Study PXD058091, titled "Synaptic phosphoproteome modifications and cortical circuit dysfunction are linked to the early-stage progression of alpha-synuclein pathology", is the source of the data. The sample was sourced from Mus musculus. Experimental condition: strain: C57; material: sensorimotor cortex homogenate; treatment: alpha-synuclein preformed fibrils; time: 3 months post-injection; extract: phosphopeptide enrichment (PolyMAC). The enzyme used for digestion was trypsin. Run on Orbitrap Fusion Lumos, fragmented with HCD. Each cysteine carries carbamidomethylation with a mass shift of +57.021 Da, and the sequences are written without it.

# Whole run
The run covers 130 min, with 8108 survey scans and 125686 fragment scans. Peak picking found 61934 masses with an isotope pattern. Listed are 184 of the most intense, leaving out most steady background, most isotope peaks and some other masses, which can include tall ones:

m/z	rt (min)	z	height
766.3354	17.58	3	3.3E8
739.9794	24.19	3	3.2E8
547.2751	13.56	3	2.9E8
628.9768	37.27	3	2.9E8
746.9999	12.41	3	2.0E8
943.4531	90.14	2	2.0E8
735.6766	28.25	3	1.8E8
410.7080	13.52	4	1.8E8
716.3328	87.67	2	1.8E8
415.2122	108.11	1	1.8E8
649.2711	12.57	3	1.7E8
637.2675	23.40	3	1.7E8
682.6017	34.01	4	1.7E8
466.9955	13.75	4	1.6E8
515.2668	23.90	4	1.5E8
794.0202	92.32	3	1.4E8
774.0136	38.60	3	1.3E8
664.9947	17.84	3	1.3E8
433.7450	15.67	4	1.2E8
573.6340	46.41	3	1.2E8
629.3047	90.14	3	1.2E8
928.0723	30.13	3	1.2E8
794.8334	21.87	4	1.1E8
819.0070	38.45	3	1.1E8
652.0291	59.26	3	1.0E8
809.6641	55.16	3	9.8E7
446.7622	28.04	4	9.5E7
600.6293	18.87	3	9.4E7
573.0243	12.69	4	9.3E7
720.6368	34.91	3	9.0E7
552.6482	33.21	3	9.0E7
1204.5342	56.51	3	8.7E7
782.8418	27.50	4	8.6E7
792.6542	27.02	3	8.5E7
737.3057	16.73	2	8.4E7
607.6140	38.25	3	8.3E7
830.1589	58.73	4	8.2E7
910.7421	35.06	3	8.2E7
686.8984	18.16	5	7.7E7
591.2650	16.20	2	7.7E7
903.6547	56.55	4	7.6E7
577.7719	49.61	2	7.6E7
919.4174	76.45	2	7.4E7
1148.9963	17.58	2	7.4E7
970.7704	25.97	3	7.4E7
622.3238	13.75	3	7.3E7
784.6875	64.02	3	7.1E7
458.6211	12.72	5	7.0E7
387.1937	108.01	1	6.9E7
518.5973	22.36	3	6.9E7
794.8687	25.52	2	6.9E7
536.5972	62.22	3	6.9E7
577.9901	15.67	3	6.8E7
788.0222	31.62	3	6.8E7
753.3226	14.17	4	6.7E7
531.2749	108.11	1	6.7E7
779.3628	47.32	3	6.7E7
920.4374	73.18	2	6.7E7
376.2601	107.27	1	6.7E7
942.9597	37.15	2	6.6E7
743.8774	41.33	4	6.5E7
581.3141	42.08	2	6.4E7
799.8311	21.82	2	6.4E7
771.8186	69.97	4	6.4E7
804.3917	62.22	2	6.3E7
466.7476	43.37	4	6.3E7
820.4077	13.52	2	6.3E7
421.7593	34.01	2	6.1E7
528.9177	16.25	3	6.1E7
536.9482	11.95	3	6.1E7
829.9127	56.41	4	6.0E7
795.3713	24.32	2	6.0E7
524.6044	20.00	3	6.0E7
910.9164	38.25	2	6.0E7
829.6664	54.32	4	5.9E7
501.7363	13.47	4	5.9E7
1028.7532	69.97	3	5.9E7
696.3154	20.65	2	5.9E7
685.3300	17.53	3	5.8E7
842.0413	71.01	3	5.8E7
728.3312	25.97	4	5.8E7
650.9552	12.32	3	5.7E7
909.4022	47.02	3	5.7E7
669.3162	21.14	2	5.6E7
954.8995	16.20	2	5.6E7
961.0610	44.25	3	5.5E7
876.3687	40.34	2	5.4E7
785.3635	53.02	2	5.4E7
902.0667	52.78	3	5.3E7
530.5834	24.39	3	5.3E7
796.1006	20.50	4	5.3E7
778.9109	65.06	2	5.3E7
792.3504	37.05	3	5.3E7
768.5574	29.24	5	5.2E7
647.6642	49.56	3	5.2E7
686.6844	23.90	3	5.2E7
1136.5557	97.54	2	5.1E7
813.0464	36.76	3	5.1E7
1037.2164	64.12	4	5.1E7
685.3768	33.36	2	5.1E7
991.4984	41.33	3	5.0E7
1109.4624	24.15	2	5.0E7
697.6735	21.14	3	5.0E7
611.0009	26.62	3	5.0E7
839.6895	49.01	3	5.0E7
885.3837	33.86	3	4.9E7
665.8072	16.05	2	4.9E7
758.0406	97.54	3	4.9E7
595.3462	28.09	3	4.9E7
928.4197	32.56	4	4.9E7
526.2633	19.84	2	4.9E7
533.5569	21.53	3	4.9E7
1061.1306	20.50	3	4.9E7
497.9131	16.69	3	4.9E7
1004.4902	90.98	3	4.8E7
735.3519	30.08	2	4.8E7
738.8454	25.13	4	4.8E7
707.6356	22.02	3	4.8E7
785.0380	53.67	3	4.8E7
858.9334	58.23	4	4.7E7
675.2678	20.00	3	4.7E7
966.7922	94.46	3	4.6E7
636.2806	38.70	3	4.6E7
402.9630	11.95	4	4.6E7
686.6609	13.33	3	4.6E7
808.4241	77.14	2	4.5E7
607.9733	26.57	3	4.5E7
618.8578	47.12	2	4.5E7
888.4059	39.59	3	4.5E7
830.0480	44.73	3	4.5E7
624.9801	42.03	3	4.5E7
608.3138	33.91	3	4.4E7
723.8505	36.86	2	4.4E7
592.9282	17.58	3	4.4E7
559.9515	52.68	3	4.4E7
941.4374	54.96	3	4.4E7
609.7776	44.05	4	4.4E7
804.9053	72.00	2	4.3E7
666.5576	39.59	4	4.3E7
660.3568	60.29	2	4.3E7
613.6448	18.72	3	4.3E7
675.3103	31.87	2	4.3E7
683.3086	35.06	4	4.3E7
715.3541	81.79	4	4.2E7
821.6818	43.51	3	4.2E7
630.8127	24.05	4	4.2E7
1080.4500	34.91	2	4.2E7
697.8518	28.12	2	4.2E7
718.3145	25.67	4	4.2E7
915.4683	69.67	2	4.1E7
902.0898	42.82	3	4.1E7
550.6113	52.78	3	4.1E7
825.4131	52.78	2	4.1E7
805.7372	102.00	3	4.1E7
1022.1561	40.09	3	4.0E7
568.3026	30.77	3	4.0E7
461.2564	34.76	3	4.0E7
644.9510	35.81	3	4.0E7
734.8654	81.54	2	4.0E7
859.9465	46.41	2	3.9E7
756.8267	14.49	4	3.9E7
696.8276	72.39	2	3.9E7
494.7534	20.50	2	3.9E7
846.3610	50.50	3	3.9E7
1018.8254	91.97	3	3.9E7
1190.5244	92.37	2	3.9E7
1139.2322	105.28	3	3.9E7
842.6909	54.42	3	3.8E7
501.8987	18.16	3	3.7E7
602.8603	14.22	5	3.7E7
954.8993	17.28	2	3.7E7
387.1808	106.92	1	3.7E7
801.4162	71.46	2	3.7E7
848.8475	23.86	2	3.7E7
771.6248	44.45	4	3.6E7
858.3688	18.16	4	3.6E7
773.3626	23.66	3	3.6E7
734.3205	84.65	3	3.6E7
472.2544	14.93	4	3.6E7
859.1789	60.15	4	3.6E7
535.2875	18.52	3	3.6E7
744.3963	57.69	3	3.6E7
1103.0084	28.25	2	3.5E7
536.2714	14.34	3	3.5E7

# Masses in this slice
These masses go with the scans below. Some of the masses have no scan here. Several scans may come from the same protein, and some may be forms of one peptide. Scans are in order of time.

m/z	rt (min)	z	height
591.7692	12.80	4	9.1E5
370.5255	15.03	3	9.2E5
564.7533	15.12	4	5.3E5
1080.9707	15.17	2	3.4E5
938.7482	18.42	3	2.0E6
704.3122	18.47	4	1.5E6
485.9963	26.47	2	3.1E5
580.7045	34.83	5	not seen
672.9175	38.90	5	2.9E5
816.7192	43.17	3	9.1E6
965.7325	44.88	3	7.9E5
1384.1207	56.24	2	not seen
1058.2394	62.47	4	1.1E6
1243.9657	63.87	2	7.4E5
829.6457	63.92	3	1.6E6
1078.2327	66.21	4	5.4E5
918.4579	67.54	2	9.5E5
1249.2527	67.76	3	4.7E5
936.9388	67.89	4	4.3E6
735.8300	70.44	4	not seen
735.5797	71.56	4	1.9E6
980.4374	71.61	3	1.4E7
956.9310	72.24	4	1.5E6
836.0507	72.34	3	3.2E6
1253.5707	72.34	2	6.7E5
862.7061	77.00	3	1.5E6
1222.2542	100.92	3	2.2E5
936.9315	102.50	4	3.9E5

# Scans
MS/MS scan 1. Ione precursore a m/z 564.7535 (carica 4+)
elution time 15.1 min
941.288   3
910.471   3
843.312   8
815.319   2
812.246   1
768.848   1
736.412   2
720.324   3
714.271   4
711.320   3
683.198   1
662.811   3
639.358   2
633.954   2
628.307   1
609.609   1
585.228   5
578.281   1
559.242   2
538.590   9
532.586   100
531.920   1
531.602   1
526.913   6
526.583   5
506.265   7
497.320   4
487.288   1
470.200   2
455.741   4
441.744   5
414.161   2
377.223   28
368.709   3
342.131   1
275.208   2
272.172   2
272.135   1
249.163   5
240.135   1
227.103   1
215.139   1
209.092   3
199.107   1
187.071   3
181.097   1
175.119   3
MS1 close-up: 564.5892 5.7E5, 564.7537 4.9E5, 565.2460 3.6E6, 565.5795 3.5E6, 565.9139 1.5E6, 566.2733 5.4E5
Peptide matches:
* EPGEEADKPS[Phospho]PEPGSGDPKPR [0.90]
Protein: Opioid growth factor receptor-like protein 1 (Ogfrl1, Q8VE52)
Peak annotations:
  175.119 y1
  272.172 y2
  497.320 y4
  249.163 y4^2
  910.471 y9
  455.741 y9^2
  227.103 b2
  209.092 b2-18
  199.107 a2

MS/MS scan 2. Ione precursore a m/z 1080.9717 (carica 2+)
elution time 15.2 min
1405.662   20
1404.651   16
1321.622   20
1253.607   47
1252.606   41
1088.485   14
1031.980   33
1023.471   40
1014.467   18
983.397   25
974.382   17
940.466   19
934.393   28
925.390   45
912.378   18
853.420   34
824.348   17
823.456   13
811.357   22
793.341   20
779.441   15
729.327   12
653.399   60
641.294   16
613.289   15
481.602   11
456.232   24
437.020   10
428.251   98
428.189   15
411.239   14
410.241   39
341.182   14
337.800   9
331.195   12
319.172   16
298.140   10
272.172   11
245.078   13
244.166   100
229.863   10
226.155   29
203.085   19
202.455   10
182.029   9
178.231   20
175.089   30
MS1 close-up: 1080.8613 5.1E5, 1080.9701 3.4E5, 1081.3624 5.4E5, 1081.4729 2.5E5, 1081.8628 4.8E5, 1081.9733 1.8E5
Peptide matches:
* DSLSTHTS[Phospho]PSQSPNSVHGSR [0.85]
Protein: Rabenosyn-5 (Rbsn, Q80Y56)
Peak annotations:
  319.172 y3
  456.232 y4
  853.420 y8
  940.466 y9
  1252.606 y12
  1023.471 y19^2
  641.294 b6
  1321.622 y13-98
  1014.467 y19-18^2
  298.140 b3-18
  811.357 b8-98
  1031.980 parent-98^2
  1253.607 y12+i

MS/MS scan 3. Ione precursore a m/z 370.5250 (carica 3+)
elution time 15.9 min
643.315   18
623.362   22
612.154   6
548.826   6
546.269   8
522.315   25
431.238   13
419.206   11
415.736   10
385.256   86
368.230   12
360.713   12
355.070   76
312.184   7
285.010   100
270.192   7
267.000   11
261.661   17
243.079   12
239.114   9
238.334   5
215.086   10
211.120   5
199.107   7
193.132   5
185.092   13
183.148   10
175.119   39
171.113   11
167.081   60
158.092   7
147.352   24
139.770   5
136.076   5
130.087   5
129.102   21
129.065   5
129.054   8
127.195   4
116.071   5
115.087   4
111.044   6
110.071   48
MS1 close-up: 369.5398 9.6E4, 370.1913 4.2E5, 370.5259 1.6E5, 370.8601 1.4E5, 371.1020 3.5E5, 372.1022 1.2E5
Peptide matches: no reliable match

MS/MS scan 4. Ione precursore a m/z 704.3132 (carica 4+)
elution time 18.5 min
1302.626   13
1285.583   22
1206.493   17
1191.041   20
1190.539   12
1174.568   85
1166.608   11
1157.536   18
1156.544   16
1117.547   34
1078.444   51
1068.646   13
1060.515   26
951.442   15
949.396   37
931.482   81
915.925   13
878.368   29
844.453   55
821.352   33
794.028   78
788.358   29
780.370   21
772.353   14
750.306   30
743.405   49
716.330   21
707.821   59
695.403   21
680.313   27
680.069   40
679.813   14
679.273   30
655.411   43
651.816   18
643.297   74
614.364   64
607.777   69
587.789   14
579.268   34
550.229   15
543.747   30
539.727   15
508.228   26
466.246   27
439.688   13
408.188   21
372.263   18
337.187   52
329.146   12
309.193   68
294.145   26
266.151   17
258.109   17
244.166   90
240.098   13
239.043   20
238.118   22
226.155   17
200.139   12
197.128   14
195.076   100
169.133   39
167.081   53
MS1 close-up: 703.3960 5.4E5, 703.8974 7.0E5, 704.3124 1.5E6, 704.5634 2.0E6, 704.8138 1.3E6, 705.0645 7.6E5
Peptide matches:
* AS[Phospho]PVPEDHAEAAGAEQGGESTEGNAKPK [0.99]
Protein: Opioid growth factor receptor-like protein 1 (Ogfrl1, Q8VE52)
Peak annotations:
  244.166 y2
  372.263 y3
  614.364 y6
  743.405 y7
  844.453 y8
  931.482 y9
  466.246 y9^2
  1060.515 y10
  1117.547 y11
  1174.568 y12
  587.789 y12^2
  1302.626 y13
  651.816 y13^2
  716.330 y14^2
  780.370 y16^2
  915.925 y19^2
  951.442 y20^2
  680.313 y21^3
  1190.539 y24^2
  794.028 y24^3
  239.043 b2
  226.155 y2-18
  238.118 b3-98
  337.187 b4-98
  408.188 b8-98^2
  508.228 b10-98^2
  543.747 b11-98^2
  1157.536 b12-98
  579.268 b12-98^2
  607.777 b13-98^2
  1285.583 b14-98
  643.297 b14-98^2
  707.821 b15-98^2
  679.813 parent-98^4
  169.133 internal PV-28
  197.128 internal PV
  200.139 internal AK
  240.098 internal EQ-18
  258.109 internal EQ
  329.146 internal AEQ
  550.229 internal PEDHA
  680.069 parent-98^4+i
  1191.041 y24^2+i

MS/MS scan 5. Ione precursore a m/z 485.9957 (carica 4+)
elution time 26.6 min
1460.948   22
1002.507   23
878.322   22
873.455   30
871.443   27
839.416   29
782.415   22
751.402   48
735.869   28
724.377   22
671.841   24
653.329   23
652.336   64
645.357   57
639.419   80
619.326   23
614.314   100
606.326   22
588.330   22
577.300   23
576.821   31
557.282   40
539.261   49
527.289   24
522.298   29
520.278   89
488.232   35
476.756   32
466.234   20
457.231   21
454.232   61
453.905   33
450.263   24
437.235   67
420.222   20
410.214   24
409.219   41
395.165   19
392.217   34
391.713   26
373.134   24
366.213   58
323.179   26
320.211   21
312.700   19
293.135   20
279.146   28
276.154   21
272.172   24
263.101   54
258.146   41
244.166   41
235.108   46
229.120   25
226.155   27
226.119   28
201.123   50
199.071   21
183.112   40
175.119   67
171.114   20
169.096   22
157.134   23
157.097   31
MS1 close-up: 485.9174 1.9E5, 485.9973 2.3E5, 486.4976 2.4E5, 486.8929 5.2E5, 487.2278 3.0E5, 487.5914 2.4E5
Peptide matches:
* KTHSS[Phospho]PALSLGHGPVTGSK [0.90]
* KTHS[Phospho]SPALSLGHGPVTGSK [0.05]
Protein: PH and SEC7 domain-containing protein 2 (Psd2, Q6P1I6)
Peak annotations for the first candidate:
  392.217 y4
  588.330 y6
  645.357 y7
  323.179 y7^2
  782.415 y8
  391.713 y8^2
  420.222 y9^2
  476.756 y10^2
  520.278 y11^2
  576.821 y12^2
  454.232 b4
  395.165 b7^2

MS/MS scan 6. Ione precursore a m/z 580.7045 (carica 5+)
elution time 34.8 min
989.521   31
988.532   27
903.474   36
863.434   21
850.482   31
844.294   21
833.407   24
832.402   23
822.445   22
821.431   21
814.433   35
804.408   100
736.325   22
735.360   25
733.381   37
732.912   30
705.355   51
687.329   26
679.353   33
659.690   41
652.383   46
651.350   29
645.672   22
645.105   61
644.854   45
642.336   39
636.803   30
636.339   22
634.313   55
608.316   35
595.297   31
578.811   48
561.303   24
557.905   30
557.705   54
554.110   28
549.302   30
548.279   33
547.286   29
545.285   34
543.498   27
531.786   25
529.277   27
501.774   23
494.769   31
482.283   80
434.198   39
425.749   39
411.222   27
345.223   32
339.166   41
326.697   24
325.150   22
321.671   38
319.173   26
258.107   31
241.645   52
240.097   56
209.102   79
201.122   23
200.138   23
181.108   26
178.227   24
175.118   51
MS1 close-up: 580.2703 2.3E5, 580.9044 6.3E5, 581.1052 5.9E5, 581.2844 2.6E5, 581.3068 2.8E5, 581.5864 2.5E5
Peptide matches:
* AHSAQIAKPIRPGHYPASS[Phospho]PTAVHAVR [0.65]
* AHSAQIAKPIRPGHYPAS[Phospho]SPTAVHAVR [0.15]
* AHSAQIAKPIRPGHY[Phospho]PASSPTAVHAVR [0.05]
Protein: Kinesin heavy chain isoform 5C (Kif5c, P28738)
Peak annotations for the first candidate:
  175.118 y1
  345.223 y3
  482.283 y4
  241.645 y4^2
  652.383 y6
  326.697 y6^2
  850.482 y8
  425.749 y8^2
  636.803 y12^2
  209.102 b2
  608.316 b6
  679.353 b7
  732.912 b14^2
  814.433 b15^2
  181.108 a2

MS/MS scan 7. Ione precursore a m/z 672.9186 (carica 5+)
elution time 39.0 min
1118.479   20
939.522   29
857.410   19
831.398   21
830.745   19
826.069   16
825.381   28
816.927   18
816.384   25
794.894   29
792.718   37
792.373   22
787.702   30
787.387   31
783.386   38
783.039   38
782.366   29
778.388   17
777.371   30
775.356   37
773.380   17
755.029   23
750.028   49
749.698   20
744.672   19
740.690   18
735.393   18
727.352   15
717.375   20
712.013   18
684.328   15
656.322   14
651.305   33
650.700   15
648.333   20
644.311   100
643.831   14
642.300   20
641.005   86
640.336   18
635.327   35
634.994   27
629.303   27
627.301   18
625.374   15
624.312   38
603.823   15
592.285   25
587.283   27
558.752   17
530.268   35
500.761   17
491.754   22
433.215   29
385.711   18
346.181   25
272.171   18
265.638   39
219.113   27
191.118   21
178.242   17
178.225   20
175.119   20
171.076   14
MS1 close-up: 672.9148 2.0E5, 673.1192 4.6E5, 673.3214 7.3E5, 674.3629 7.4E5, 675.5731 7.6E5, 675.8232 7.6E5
Peptide matches:
* GAPPAREPELS[Phospho]HSGSERPEHTGLLMGGPSGGGR [0.45]
* GAPPAREPELSHS[Phospho]GSERPEHTGLLMGGPSGGGR [0.25]
* GAPPAREPELSHSGS[Phospho]ERPEHTGLLMGGPSGGGR [0.10]
* GAPPAREPELSHSGSERPEHT[Phospho]GLLMGGPSGGGR [0.05]
Protein: Basal cell adhesion molecule (Bcam, Q9R069)
Peak annotations for the first candidate:
  175.119 y1
  346.181 y4
  433.215 y5
  530.268 y6
  265.638 y6^2
  587.283 y7
  644.311 y8
  775.356 y9
  500.761 b10-18^2
  656.322 b13-98^2

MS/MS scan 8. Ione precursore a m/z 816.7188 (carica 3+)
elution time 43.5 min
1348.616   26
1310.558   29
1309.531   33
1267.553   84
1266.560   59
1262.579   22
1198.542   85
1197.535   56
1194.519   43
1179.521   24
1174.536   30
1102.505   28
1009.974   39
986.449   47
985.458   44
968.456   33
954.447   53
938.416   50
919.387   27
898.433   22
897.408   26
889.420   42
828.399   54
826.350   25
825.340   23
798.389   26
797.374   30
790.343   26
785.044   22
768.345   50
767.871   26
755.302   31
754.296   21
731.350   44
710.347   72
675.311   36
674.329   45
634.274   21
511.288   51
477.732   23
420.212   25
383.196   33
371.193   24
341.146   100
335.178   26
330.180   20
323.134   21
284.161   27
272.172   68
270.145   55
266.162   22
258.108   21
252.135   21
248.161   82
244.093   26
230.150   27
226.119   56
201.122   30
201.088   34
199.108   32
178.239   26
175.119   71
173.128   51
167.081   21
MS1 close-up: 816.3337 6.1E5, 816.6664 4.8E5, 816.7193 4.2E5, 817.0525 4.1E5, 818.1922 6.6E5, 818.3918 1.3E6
Peptide matches:
* LSSLTAPVGEKS[Phospho]PDSTSPSYSTR as its M+1 isotope [0.85]
Protein: Trafficking protein particle complex subunit 12 (Trappc12, Q8K2L8)
Peak annotations:
  175.119 y1
  710.347 y6
  797.374 y7
  898.433 y8
  985.458 y9
  1197.535 y11
  201.122 b2
  674.329 b13^2
  1179.521 y11-18
  1266.560 y12-98
  270.145 b3-18
  173.128 a2
  511.288 internal PVGEK
  1198.542 y11+i
  1267.553 y12-98+i

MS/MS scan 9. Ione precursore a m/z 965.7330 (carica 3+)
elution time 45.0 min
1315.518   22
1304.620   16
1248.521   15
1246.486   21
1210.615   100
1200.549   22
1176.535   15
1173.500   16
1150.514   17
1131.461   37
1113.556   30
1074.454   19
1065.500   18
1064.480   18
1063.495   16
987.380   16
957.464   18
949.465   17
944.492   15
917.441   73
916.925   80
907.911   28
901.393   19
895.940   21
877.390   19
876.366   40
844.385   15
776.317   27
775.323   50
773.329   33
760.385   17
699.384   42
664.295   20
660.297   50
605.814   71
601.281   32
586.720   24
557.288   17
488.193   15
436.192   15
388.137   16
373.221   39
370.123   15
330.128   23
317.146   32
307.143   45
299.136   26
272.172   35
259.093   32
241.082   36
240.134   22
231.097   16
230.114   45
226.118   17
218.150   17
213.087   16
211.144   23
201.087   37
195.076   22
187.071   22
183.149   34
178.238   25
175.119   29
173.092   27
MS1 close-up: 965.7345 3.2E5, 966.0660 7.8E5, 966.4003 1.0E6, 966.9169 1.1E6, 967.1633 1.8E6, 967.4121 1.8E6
Peptide matches:
* LPSSTDKEVVDT[Phospho]LSNGS[Phospho]ETDGDDTPR [0.25]
* LPSSTDKEVVDTLS[Phospho]NGS[Phospho]ETDGDDTPR [0.15]
* LPS[Phospho]STDKEVVDTLSNGS[Phospho]ETDGDDTPR [0.10]
* LPSS[Phospho]TDKEVVDTLSNGS[Phospho]ETDGDDTPR [0.10]
Protein: Trafficking protein particle complex subunit 12 (Trappc12, Q8K2L8), if the peptide is right
Peak annotations for the first candidate:
  175.119 y1
  272.172 y2
  373.221 y3
  660.297 y6
  775.323 y7
  876.366 y8
  211.144 b2
  601.281 b6
  1131.461 y11-98
  183.149 a2

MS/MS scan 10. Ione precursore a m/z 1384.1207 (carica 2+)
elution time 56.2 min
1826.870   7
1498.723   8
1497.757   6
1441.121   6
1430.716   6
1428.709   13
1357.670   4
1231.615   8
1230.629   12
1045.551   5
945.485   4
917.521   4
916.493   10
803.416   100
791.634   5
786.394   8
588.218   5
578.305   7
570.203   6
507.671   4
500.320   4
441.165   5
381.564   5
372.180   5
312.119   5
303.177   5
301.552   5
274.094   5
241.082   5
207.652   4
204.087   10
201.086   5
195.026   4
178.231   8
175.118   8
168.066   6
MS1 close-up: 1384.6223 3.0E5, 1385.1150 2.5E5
Peptide matches:
* EAEEELAASGGQS[Phospho]PTGEQIPQFQQR [0.80]
* EAEEELAAS[Phospho]GGQSPTGEQIPQFQQR [0.10]
Protein: Microtubule-actin cross-linking factor 1, isoforms 1/2/3/4 (Macf1, Q9QXZ0)
Peak annotations for the first candidate:
  175.118 y1
  303.177 y2
  578.305 y4
  803.416 y6
  916.493 y7
  1230.629 y10
  1428.709 y12
  201.086 b2
  588.218 b5
  786.394 y6-17
  1497.757 y13-98
  1826.870 y17-98
  312.119 b3-18
  441.165 b4-18
  570.203 b5-18

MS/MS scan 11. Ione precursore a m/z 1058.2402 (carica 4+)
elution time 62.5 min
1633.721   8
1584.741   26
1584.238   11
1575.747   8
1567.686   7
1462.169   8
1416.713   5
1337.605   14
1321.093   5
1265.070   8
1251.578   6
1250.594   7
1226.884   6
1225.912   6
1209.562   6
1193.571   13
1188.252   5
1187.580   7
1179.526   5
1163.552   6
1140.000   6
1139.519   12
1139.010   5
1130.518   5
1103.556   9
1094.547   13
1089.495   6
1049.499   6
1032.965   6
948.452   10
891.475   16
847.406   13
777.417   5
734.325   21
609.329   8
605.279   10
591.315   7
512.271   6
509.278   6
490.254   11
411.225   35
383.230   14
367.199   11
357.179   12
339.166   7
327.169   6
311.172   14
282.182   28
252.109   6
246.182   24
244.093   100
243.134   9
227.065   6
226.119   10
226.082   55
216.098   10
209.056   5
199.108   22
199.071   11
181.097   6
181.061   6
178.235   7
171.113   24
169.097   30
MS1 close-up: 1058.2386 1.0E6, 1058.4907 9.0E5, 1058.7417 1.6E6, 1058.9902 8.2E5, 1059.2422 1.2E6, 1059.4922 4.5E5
Peptide matches:
* ENIPTPALEPQTTVIHNPDGNKES[Phospho]TESSNTTIEDEDVK [0.65]
* ENIPTPALEPQTTVIHNPDGNKEST[Phospho]ESSNTTIEDEDVK [0.20]
Protein: Isoform 4 of Calcium/calmodulin-dependent protein kinase type II subunit delta (Camk2d, Q6PHZ2-5)
Peak annotations for the first candidate:
  246.182 y2
  490.254 y4
  605.279 y5
  734.325 y6
  847.406 y7
  948.452 y8
  1049.499 y9
  1163.552 y10
  1250.594 y11
  1337.605 y12
  1567.686 y14
  1225.912 y33^3
  244.093 b2
  357.179 b3
  1032.965 y19-98^2
  1139.010 y21-98^2
  1321.093 y24-98^2
  1584.238 y29-98^2
  226.082 b2-18
  227.065 b2-17
  339.166 b3-18
  216.098 a2
  169.097 internal PA
  171.113 internal PT-28
  181.097 internal PT-18
  199.108 internal PT
  226.119 internal PQ
  243.134 internal LE
  252.109 internal HN
  282.182 internal PAL
  327.169 internal PQT
  367.199 internal PTPA
  383.230 internal TPAL
  411.225 internal PALE
  609.329 internal PTPALE
  1139.519 y21-98^2+i
  1584.741 y29-98^2+i

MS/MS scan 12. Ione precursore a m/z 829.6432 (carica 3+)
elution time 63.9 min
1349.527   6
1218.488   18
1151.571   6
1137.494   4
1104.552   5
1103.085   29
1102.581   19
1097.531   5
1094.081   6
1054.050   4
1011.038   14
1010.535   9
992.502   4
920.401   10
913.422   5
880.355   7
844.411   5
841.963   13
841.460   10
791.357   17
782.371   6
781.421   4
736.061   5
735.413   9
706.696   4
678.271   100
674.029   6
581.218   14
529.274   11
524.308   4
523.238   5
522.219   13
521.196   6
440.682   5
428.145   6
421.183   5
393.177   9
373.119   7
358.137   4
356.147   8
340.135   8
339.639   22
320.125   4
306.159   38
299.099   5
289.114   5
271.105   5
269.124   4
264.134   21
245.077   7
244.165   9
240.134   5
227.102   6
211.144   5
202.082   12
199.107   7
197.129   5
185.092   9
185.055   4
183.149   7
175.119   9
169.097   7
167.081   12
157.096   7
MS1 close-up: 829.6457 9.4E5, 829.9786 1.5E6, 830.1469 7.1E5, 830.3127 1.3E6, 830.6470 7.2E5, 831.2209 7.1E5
Peptide matches:
* SNSSYLGSDEMGS[Phospho]GDELPCDMR [0.98]
Protein: Phosphatidylinositol 3,4,5-trisphosphate-dependent Rac exchanger 1 protein (Prex1, Q69ZK0)
Peak annotations:
  175.119 y1
  306.159 y2
  421.183 y3
  581.218 y4
  678.271 y5
  339.639 y5^2
  791.357 y6
  920.401 y7
  202.082 b2
  289.114 b3
  1218.488 y11-98
  1349.527 y12-98
  185.055 b2-17
  271.105 b3-18
  358.137 b4-18
  521.196 b5-18
  183.149 internal LP-28
  211.144 internal LP
  245.077 internal DE
  373.119 internal PCD

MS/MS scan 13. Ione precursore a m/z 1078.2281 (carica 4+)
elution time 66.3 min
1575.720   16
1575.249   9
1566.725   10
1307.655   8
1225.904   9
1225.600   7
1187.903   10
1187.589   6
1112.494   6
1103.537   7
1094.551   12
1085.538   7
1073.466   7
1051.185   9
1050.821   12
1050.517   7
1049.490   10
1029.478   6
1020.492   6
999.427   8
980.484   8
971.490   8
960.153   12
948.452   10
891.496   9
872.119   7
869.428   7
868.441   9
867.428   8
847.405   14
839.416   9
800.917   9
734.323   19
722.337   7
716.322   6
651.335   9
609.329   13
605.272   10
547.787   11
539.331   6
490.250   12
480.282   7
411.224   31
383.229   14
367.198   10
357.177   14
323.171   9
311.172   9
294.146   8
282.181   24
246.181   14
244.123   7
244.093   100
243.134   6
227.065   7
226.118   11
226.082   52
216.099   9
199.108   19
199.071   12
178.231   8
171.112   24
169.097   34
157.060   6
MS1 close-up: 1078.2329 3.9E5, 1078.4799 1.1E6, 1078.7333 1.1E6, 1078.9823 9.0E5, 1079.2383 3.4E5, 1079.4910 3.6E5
Peptide matches:
* ENIPT[Phospho]PALEPQTTVIHNPDGNKESTES[Phospho]SNTTIEDEDVK [0.15]
* ENIPT[Phospho]PALEPQTTVIHNPDGNKESTESS[Phospho]NTTIEDEDVK [0.10]
* ENIPT[Phospho]PALEPQTTVIHNPDGNKES[Phospho]TESSNTTIEDEDVK [0.10]
* ENIPT[Phospho]PALEPQTTVIHNPDGNKEST[Phospho]ESSNTTIEDEDVK [0.05]
Protein: Isoform 4 of Calcium/calmodulin-dependent protein kinase type II subunit delta (Camk2d, Q6PHZ2-5), if the peptide is right
Peak annotations for the first candidate:
  246.181 y2
  490.250 y4
  605.272 y5
  734.323 y6
  847.405 y7
  948.452 y8
  1049.490 y9
  1225.904 y33^3
  244.093 b2
  357.177 b3
  226.082 b2-18
  227.065 b2-17
  216.099 a2
  282.181 internal PAL
  411.224 internal PALE

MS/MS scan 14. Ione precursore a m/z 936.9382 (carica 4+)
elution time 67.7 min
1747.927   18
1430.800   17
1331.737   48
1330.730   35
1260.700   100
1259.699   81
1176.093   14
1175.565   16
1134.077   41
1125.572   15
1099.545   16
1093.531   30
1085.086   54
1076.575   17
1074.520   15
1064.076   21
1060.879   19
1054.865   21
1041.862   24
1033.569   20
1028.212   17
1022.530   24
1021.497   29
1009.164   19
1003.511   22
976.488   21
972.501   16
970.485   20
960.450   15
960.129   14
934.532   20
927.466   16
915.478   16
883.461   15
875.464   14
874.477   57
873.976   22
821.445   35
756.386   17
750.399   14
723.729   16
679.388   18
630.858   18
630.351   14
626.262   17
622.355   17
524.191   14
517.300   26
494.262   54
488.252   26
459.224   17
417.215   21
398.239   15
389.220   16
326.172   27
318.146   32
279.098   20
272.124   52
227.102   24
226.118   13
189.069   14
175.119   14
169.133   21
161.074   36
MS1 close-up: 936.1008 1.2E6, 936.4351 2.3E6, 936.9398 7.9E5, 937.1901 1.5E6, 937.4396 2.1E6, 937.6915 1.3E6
Peptide matches:
* GMYDGPVFDLT[Phospho]TTPKGGT[Phospho]PAGSTRGSPTRPNPPVR [0.35]
* GMYDGPVFDLTTT[Phospho]PKGGT[Phospho]PAGSTRGSPTRPNPPVR [0.30]
* GMYDGPVFDLTT[Phospho]TPKGGT[Phospho]PAGSTRGSPTRPNPPVR [0.10]
Protein: Dihydropyrimidinase-related protein 3 (Dpysl3, Q62188), if the peptide is right
Peak annotations for the first candidate:
  175.119 y1
  679.388 y6
  517.300 y9^2
  873.976 y17^2
  1021.497 y20^2
  1134.077 y22^2
  756.386 y22^3
  960.129 y27^3
  1009.164 y28^3
  1074.520 y30^3
  1093.531 y31^3
  189.069 b2
  915.478 y18-98^2
  972.501 y20-98^2
  1085.086 y22-98^2
  1125.572 y22-17^2
  1176.093 y23-17^2
  161.074 a2
  226.118 internal PAG
  459.224 internal PVFD

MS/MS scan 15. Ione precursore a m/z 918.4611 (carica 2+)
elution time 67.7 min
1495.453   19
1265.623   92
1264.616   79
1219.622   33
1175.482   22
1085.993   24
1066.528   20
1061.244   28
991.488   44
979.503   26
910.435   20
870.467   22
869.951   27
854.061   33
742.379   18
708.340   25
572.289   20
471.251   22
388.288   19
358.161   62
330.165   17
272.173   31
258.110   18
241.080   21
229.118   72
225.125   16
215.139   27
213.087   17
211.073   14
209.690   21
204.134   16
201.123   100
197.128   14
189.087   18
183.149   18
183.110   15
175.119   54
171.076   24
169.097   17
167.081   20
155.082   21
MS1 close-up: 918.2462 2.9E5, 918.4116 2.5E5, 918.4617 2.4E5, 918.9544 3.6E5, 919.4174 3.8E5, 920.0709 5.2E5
Peptide matches:
* DLELTPTSGTLCGSLSGK [0.90]
Protein: MAGUK p55 subfamily member 2 (Mpp2, Q9WV34)
Peak annotations:
  204.134 y2
  708.340 y7
  979.503 y10
  1066.528 y11
  1264.616 y13
  229.118 b2
  358.161 b3
  471.251 b4
  572.289 b5
  201.123 a2
  330.165 a3
  1265.623 y13+i

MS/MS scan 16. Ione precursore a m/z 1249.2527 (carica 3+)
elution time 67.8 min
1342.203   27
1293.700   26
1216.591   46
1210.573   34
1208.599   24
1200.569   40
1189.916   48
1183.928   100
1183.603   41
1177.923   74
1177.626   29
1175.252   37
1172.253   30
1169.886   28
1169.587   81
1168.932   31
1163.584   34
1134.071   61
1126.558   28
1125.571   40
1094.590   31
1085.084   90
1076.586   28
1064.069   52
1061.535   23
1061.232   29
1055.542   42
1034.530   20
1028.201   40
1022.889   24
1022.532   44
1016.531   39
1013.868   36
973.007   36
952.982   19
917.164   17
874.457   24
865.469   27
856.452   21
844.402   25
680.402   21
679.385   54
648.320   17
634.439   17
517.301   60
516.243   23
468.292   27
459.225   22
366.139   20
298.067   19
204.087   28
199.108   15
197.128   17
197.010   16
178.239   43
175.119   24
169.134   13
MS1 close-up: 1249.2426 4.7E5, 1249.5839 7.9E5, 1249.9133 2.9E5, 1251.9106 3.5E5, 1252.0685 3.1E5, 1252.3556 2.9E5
Peptide matches:
* GMYDGPVFDLTTT[Phospho]PKGGTPAGSTRGS[Phospho]PTRPNPPVR as its M+1 isotope [0.15]
* GMY[Phospho]DGPVFDLTTTPKGGTPAGSTRGS[Phospho]PTRPNPPVR as its M+1 isotope [0.15]
Protein: Dihydropyrimidinase-related protein 3 (Dpysl3, Q62188), if the peptide is right
Peak annotations for the first candidate:
  175.119 y1
  468.292 y4
  679.385 y6
  517.301 y9^2
  1200.569 y10
  1134.071 y22^2
  1085.084 y22-98^2
  1125.571 y22-17^2
  459.225 internal PVFD

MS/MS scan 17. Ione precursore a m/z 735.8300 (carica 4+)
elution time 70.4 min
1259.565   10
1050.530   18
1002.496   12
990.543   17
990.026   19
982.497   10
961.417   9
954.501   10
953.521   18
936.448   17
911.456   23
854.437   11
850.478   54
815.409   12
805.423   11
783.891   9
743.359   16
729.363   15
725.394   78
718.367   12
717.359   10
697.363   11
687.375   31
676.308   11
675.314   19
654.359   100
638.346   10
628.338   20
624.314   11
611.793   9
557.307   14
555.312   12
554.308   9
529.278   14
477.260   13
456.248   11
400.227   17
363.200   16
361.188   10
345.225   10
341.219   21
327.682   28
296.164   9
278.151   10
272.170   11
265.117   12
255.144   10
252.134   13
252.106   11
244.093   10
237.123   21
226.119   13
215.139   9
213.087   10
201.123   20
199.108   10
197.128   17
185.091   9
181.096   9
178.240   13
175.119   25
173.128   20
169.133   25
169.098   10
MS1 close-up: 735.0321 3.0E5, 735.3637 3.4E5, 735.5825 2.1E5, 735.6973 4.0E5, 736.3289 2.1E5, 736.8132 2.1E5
Peptide matches:
* TYET[Phospho]PPPS[Phospho]PGLDPTFSNQPVPPDAVR as its M+1 isotope [0.30]
* TYET[Phospho]PPPSPGLDPTFS[Phospho]NQPVPPDAVR as its M+1 isotope [0.10]
* TYETPPPS[Phospho]PGLDPTFS[Phospho]NQPVPPDAVR as its M+1 isotope [0.05]
Protein: MAGUK p55 subfamily member 2 (Mpp2, Q9WV34), if the peptide is right
Peak annotations for the first candidate:
  175.119 y1
  345.225 y3
  557.307 y5
  654.359 y6
  327.682 y6^2
  850.478 y8
  265.117 b2
  237.123 a2
  675.314 internal PTFSNQ

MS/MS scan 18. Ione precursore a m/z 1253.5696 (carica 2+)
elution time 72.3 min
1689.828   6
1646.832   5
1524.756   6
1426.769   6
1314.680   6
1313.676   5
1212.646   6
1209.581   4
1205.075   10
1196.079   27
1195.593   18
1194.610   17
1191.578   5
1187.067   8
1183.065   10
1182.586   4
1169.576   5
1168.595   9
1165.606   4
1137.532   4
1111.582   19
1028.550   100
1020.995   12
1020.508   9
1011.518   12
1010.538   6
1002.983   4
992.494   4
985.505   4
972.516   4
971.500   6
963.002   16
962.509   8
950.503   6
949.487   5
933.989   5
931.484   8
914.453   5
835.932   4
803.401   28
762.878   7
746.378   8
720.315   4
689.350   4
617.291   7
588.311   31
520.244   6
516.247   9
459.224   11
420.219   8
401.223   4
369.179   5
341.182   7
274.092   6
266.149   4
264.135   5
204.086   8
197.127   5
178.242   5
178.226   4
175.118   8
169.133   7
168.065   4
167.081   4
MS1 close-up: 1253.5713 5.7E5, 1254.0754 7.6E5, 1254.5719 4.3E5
Peptide matches:
* GMYDGPVFDLTTT[Phospho]PKGGTPAGSTR [0.98]
Protein: Dihydropyrimidinase-related protein 3 (Dpysl3, Q62188)
Peak annotations:
  175.118 y1
  420.219 y4
  588.311 y6
  689.350 y7
  746.378 y8
  803.401 y9
  931.484 y10
  1028.550 y11
  1209.581 y12
  1524.756 y15
  762.878 y15^2
  1020.508 y20^2
  720.315 b7
  914.453 y10-17
  1010.538 y11-18
  1011.518 y11-17
  1111.582 y12-98
  1212.646 y13-98
  1313.676 y14-98
  1426.769 y15-98
  971.500 y20-98^2
  169.133 internal PV-28
  197.127 internal PV
  369.179 internal DGPV
  459.224 internal PVFD
  1314.680 y14-98+i

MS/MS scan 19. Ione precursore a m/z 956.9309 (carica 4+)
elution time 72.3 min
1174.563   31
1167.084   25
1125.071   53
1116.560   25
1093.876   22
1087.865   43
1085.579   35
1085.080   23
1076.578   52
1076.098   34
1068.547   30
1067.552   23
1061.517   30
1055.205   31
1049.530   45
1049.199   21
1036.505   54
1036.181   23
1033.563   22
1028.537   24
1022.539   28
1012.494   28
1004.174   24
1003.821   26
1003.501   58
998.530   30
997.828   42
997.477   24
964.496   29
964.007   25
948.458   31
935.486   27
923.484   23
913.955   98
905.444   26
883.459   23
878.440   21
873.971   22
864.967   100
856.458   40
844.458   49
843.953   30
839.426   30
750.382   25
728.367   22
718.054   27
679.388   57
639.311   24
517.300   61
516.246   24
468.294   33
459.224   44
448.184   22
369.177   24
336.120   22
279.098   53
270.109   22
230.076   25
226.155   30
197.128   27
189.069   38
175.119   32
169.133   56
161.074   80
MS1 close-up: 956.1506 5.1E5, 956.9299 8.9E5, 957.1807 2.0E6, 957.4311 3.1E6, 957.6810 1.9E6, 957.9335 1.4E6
Peptide matches:
* GMYDGPVFDLTTT[Phospho]PKGGT[Phospho]PAGSTRGS[Phospho]PTRPNPPVR [0.25]
* GMYDGPVFDLT[Phospho]TTPKGGT[Phospho]PAGSTRGS[Phospho]PTRPNPPVR [0.10]
* GMYDGPVFDLTT[Phospho]TPKGGT[Phospho]PAGSTRGS[Phospho]PTRPNPPVR [0.05]
* GMYDGPVFDLTTT[Phospho]PKGGT[Phospho]PAGS[Phospho]TRGSPTRPNPPVR [0.05]
Protein: Dihydropyrimidinase-related protein 3 (Dpysl3, Q62188), if the peptide is right
Peak annotations for the first candidate:
  175.119 y1
  468.294 y4
  679.388 y6
  517.300 y9^2
  913.955 y17^2
  189.069 b2
  864.967 y17-98^2
  905.444 y17-17^2
  1012.494 y20-98^2
  1125.071 y22-98^2
  161.074 a2
  270.109 internal DGP
  336.120 internal YDG
  369.177 internal DGPV
  459.224 internal PVFD

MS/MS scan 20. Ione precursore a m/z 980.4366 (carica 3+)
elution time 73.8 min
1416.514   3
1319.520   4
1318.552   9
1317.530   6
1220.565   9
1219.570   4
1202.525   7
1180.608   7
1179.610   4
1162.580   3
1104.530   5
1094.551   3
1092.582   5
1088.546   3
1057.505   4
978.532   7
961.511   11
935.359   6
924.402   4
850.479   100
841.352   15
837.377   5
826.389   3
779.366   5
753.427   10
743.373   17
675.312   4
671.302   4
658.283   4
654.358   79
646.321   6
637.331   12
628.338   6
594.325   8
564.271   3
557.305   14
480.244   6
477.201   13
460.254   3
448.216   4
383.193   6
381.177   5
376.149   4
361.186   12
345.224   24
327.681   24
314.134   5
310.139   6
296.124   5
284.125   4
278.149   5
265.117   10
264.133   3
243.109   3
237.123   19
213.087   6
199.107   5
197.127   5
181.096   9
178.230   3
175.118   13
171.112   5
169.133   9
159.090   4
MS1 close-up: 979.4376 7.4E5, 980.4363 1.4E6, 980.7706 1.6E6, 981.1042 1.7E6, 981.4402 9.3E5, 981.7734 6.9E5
Peptide matches:
* TYET[Phospho]PPPS[Phospho]PGLDPTFSNQPVPPDAVR [0.90]
* T[Phospho]YETPPPS[Phospho]PGLDPTFSNQPVPPDAVR [0.05]
Protein: MAGUK p55 subfamily member 2 (Mpp2, Q9WV34)
Peak annotations for the first candidate:
  175.118 y1
  345.224 y3
  460.254 y4
  557.305 y5
  654.358 y6
  327.681 y6^2
  753.427 y7
  850.479 y8
  978.532 y9
  1092.582 y10
  1179.610 y11
  265.117 b2
  637.331 y6-17
  961.511 y9-17
  1162.580 y11-17
  376.149 b3-18
  477.201 b4-98
  671.302 b6-98
  935.359 b8-98
  1202.525 b11-98
  1317.530 b12-98
  237.123 a2
  169.133 internal PV-28
  171.112 internal GL
  181.096 internal PT-18
  197.127 internal PV
  199.107 internal PT
  213.087 internal DP
  243.109 internal NQ
  284.125 internal PDA
  296.124 internal DPT-18
  310.139 internal PPD
  314.134 internal DPT
  381.177 internal PPDA
  383.193 internal PGLD
  480.244 internal PGLDP
  675.312 internal PTFSNQ

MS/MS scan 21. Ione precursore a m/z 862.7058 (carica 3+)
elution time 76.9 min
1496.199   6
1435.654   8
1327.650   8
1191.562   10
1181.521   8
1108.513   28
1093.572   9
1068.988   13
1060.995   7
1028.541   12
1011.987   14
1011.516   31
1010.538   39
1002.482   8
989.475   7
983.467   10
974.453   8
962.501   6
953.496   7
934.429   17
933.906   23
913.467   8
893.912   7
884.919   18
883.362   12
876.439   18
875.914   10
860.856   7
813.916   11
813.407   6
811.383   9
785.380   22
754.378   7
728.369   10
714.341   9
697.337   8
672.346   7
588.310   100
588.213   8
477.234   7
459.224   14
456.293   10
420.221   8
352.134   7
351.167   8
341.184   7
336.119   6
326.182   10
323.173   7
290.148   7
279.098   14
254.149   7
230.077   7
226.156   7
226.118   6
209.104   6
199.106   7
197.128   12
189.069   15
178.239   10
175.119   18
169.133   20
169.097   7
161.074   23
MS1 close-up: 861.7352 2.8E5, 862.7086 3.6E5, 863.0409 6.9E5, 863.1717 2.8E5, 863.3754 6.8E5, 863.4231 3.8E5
Relative to scan 18, the neutral mass is about 79.97 Da heavier. The peaks in common include scan 18's y1, y4 and y6. Shifted by that mass: that scan's y9 to 883.362, y11 to 1108.513.
Peptide matches:
* GMYDGPVFDLTTT[Phospho]PKGGT[Phospho]PAGSTR [0.75]
* GMYDGPVFDLT[Phospho]TTPKGGT[Phospho]PAGSTR [0.20]
Protein: Dihydropyrimidinase-related protein 3 (Dpysl3, Q62188)
Peak annotations for the first candidate:
  175.119 y1
  420.221 y4
  588.310 y6
  883.362 y9
  1108.513 y11
  933.906 y17^2
  189.069 b2
  352.134 b3
  728.369 y8-98
  1010.538 y11-98
  1191.562 y12-98
  811.383 y16-98^2
  884.919 y17-98^2
  161.074 a2
  169.097 internal PA
  169.133 internal PV-28
  197.128 internal PV
  226.118 internal PAG
  226.156 internal PK
  254.149 internal GPV
  279.098 internal YD
  336.119 internal YDG
  459.224 internal PVFD
  477.234 internal FDLT

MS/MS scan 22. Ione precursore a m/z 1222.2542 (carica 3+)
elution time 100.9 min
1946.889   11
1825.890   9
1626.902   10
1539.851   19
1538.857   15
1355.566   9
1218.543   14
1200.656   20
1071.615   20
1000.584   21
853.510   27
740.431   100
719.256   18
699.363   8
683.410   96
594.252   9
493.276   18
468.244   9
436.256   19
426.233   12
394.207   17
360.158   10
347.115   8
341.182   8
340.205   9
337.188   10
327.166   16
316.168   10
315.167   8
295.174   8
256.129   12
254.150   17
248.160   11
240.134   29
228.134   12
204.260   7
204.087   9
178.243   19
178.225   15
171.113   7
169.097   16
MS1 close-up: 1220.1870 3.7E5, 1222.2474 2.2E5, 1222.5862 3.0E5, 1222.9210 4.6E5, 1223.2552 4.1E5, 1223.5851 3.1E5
Peptide matches:
* ASLNPFDEDDLSSPTEGAIS[Phospho]PAAVEAFLGPPAAVTK [0.25]
* ASLNPFDEDDLSS[Phospho]PTEGAISPAAVEAFLGPPAAVTK [0.25]
* ASLNPFDEDDLS[Phospho]SPTEGAISPAAVEAFLGPPAAVTK [0.05]
Protein: Rabenosyn-5 (Rbsn, Q80Y56), if the peptide is right
Peak annotations for the first candidate:
  248.160 y2
  683.410 y7
  740.431 y8
  853.510 y9
  1000.584 y10
  1071.615 y11
  1200.656 y12
  1538.857 y16
  254.150 b3-18
  169.097 internal PA
  171.113 internal AV
  228.134 internal LN
  240.134 internal PAA
  315.167 internal SLN
  337.188 internal PPAA
  360.158 internal PFD
  436.256 internal PPAAV
  468.244 internal PAAVE
  719.256 internal PFDEDD
  1539.851 y16+i

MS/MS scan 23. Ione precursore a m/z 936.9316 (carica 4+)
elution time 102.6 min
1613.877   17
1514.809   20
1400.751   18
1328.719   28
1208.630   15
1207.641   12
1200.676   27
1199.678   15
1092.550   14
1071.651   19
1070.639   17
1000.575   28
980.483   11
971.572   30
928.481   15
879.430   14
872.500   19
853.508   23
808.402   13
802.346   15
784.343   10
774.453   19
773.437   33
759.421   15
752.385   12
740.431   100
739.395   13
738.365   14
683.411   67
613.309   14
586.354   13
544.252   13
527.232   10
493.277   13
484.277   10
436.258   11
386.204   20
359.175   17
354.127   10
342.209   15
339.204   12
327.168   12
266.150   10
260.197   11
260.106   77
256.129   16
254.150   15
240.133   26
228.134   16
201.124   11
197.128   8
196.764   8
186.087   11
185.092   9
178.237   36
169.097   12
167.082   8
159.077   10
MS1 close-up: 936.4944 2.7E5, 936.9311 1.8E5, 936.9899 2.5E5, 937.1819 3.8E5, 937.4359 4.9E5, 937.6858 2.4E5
Peptide matches:
* ASLNPFDEDDLSS[Phospho]PTEGAIS[Phospho]PAAVEAFLGPPAAVTK [0.30]
* ASLNPFDEDDLS[Phospho]S[Phospho]PTEGAISPAAVEAFLGPPAAVTK [0.10]
* ASLNPFDEDDLS[Phospho]SPTEGAIS[Phospho]PAAVEAFLGPPAAVTK [0.10]
Protein: Rabenosyn-5 (Rbsn, Q80Y56), if the peptide is right
Peak annotations for the first candidate:
  586.354 y6
  683.411 y7
  342.209 y7^2
  740.431 y8
  853.508 y9
  1000.575 y10
  1200.676 y12
  159.077 b2
  386.204 b4
  201.124 y4-17^2
  254.150 b3-18
  613.309 b6-17
  240.133 internal PAA
  266.150 internal PPA
  339.204 internal PAAV
  359.175 internal NPF
  436.258 internal PPAAV

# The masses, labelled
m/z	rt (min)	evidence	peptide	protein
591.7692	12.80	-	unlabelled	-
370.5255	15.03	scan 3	unlabelled	-
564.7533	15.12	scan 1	EPGEEADKPS[Phospho]PEPGSGDPKPR	Ogfrl1
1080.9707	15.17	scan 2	DSLSTHTS[Phospho]PSQSPNSVHGSR	Rbsn
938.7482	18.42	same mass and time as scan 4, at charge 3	AS[Phospho]PVPEDHAEAAGAEQGGESTEGNAKPK	Ogfrl1
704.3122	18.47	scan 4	AS[Phospho]PVPEDHAEAAGAEQGGESTEGNAKPK	Ogfrl1
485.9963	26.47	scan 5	KTHSS[Phospho]PALSLGHGPVTGSK (site uncertain)	Psd2
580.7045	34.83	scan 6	AHSAQIAKPIRPGHYPASS[Phospho]PTAVHAVR (site uncertain)	Kif5c
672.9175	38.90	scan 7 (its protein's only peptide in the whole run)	GAPPAREPELS[Phospho]HSGSERPEHTGLLMGGPSGGGR (site uncertain)	Bcam (rests on one peptide)
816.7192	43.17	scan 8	LSSLTAPVGEKS[Phospho]PDSTSPSYSTR as its M+1 isotope	Trappc12
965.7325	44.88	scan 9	LPSSTDKEVVDT[Phospho]LSNGS[Phospho]ETDGDDTPR (only a guess)	Trappc12, if the peptide is right
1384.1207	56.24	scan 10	EAEEELAASGGQS[Phospho]PTGEQIPQFQQR (site uncertain)	Macf1
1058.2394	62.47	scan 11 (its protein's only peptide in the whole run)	ENIPTPALEPQTTVIHNPDGNKES[Phospho]TESSNTTIEDEDVK (site uncertain)	Camk2d (rests on one peptide)
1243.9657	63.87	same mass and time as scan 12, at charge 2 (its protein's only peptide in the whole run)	SNSSYLGSDEMGS[Phospho]GDELPCDMR	Prex1 (rests on one peptide)
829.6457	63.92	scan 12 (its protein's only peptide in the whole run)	SNSSYLGSDEMGS[Phospho]GDELPCDMR	Prex1 (rests on one peptide)
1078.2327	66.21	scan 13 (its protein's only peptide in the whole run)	ENIPT[Phospho]PALEPQTTVIHNPDGNKESTES[Phospho]SNTTIEDEDVK (only a guess)	Camk2d, if the peptide is right (rests on one peptide)
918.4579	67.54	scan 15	DLELTPTSGTLCGSLSGK	Mpp2
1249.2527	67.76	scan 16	GMYDGPVFDLTTT[Phospho]PKGGTPAGSTRGS[Phospho]PTRPNPPVR as its M+1 isotope (only a guess)	Dpysl3, if the peptide is right
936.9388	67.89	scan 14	GMYDGPVFDLT[Phospho]TTPKGGT[Phospho]PAGSTRGSPTRPNPPVR (only a guess)	Dpysl3, if the peptide is right
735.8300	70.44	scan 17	TYET[Phospho]PPPS[Phospho]PGLDPTFSNQPVPPDAVR as its M+1 isotope (only a guess)	Mpp2, if the peptide is right
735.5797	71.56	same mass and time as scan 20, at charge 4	TYET[Phospho]PPPS[Phospho]PGLDPTFSNQPVPPDAVR (site uncertain)	Mpp2
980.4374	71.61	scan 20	TYET[Phospho]PPPS[Phospho]PGLDPTFSNQPVPPDAVR (site uncertain)	Mpp2
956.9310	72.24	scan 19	GMYDGPVFDLTTT[Phospho]PKGGT[Phospho]PAGSTRGS[Phospho]PTRPNPPVR (only a guess)	Dpysl3, if the peptide is right
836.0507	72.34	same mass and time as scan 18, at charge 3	GMYDGPVFDLTTT[Phospho]PKGGTPAGSTR	Dpysl3
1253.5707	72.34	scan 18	GMYDGPVFDLTTT[Phospho]PKGGTPAGSTR	Dpysl3
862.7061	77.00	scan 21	GMYDGPVFDLTTT[Phospho]PKGGT[Phospho]PAGSTR (site uncertain)	Dpysl3
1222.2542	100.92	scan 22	ASLNPFDEDDLSSPTEGAIS[Phospho]PAAVEAFLGPPAAVTK (only a guess)	Rbsn, if the peptide is right
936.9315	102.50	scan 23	ASLNPFDEDDLSS[Phospho]PTEGAIS[Phospho]PAAVEAFLGPPAAVTK (only a guess)	Rbsn, if the peptide is right

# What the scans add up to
- Scans 1 and 4: 2 peptides of Opioid growth factor receptor-like protein 1 (Ogfrl1, Q8VE52). These scans cover residues 64-91 and 373-393 of its 464 residues.
- Scans 15 and 20: 2 peptides of MAGUK p55 subfamily member 2 (Mpp2, Q9WV34). These scans cover residues 114-139 and 299-316 of its 552 residues. Scan 17 may belong here too.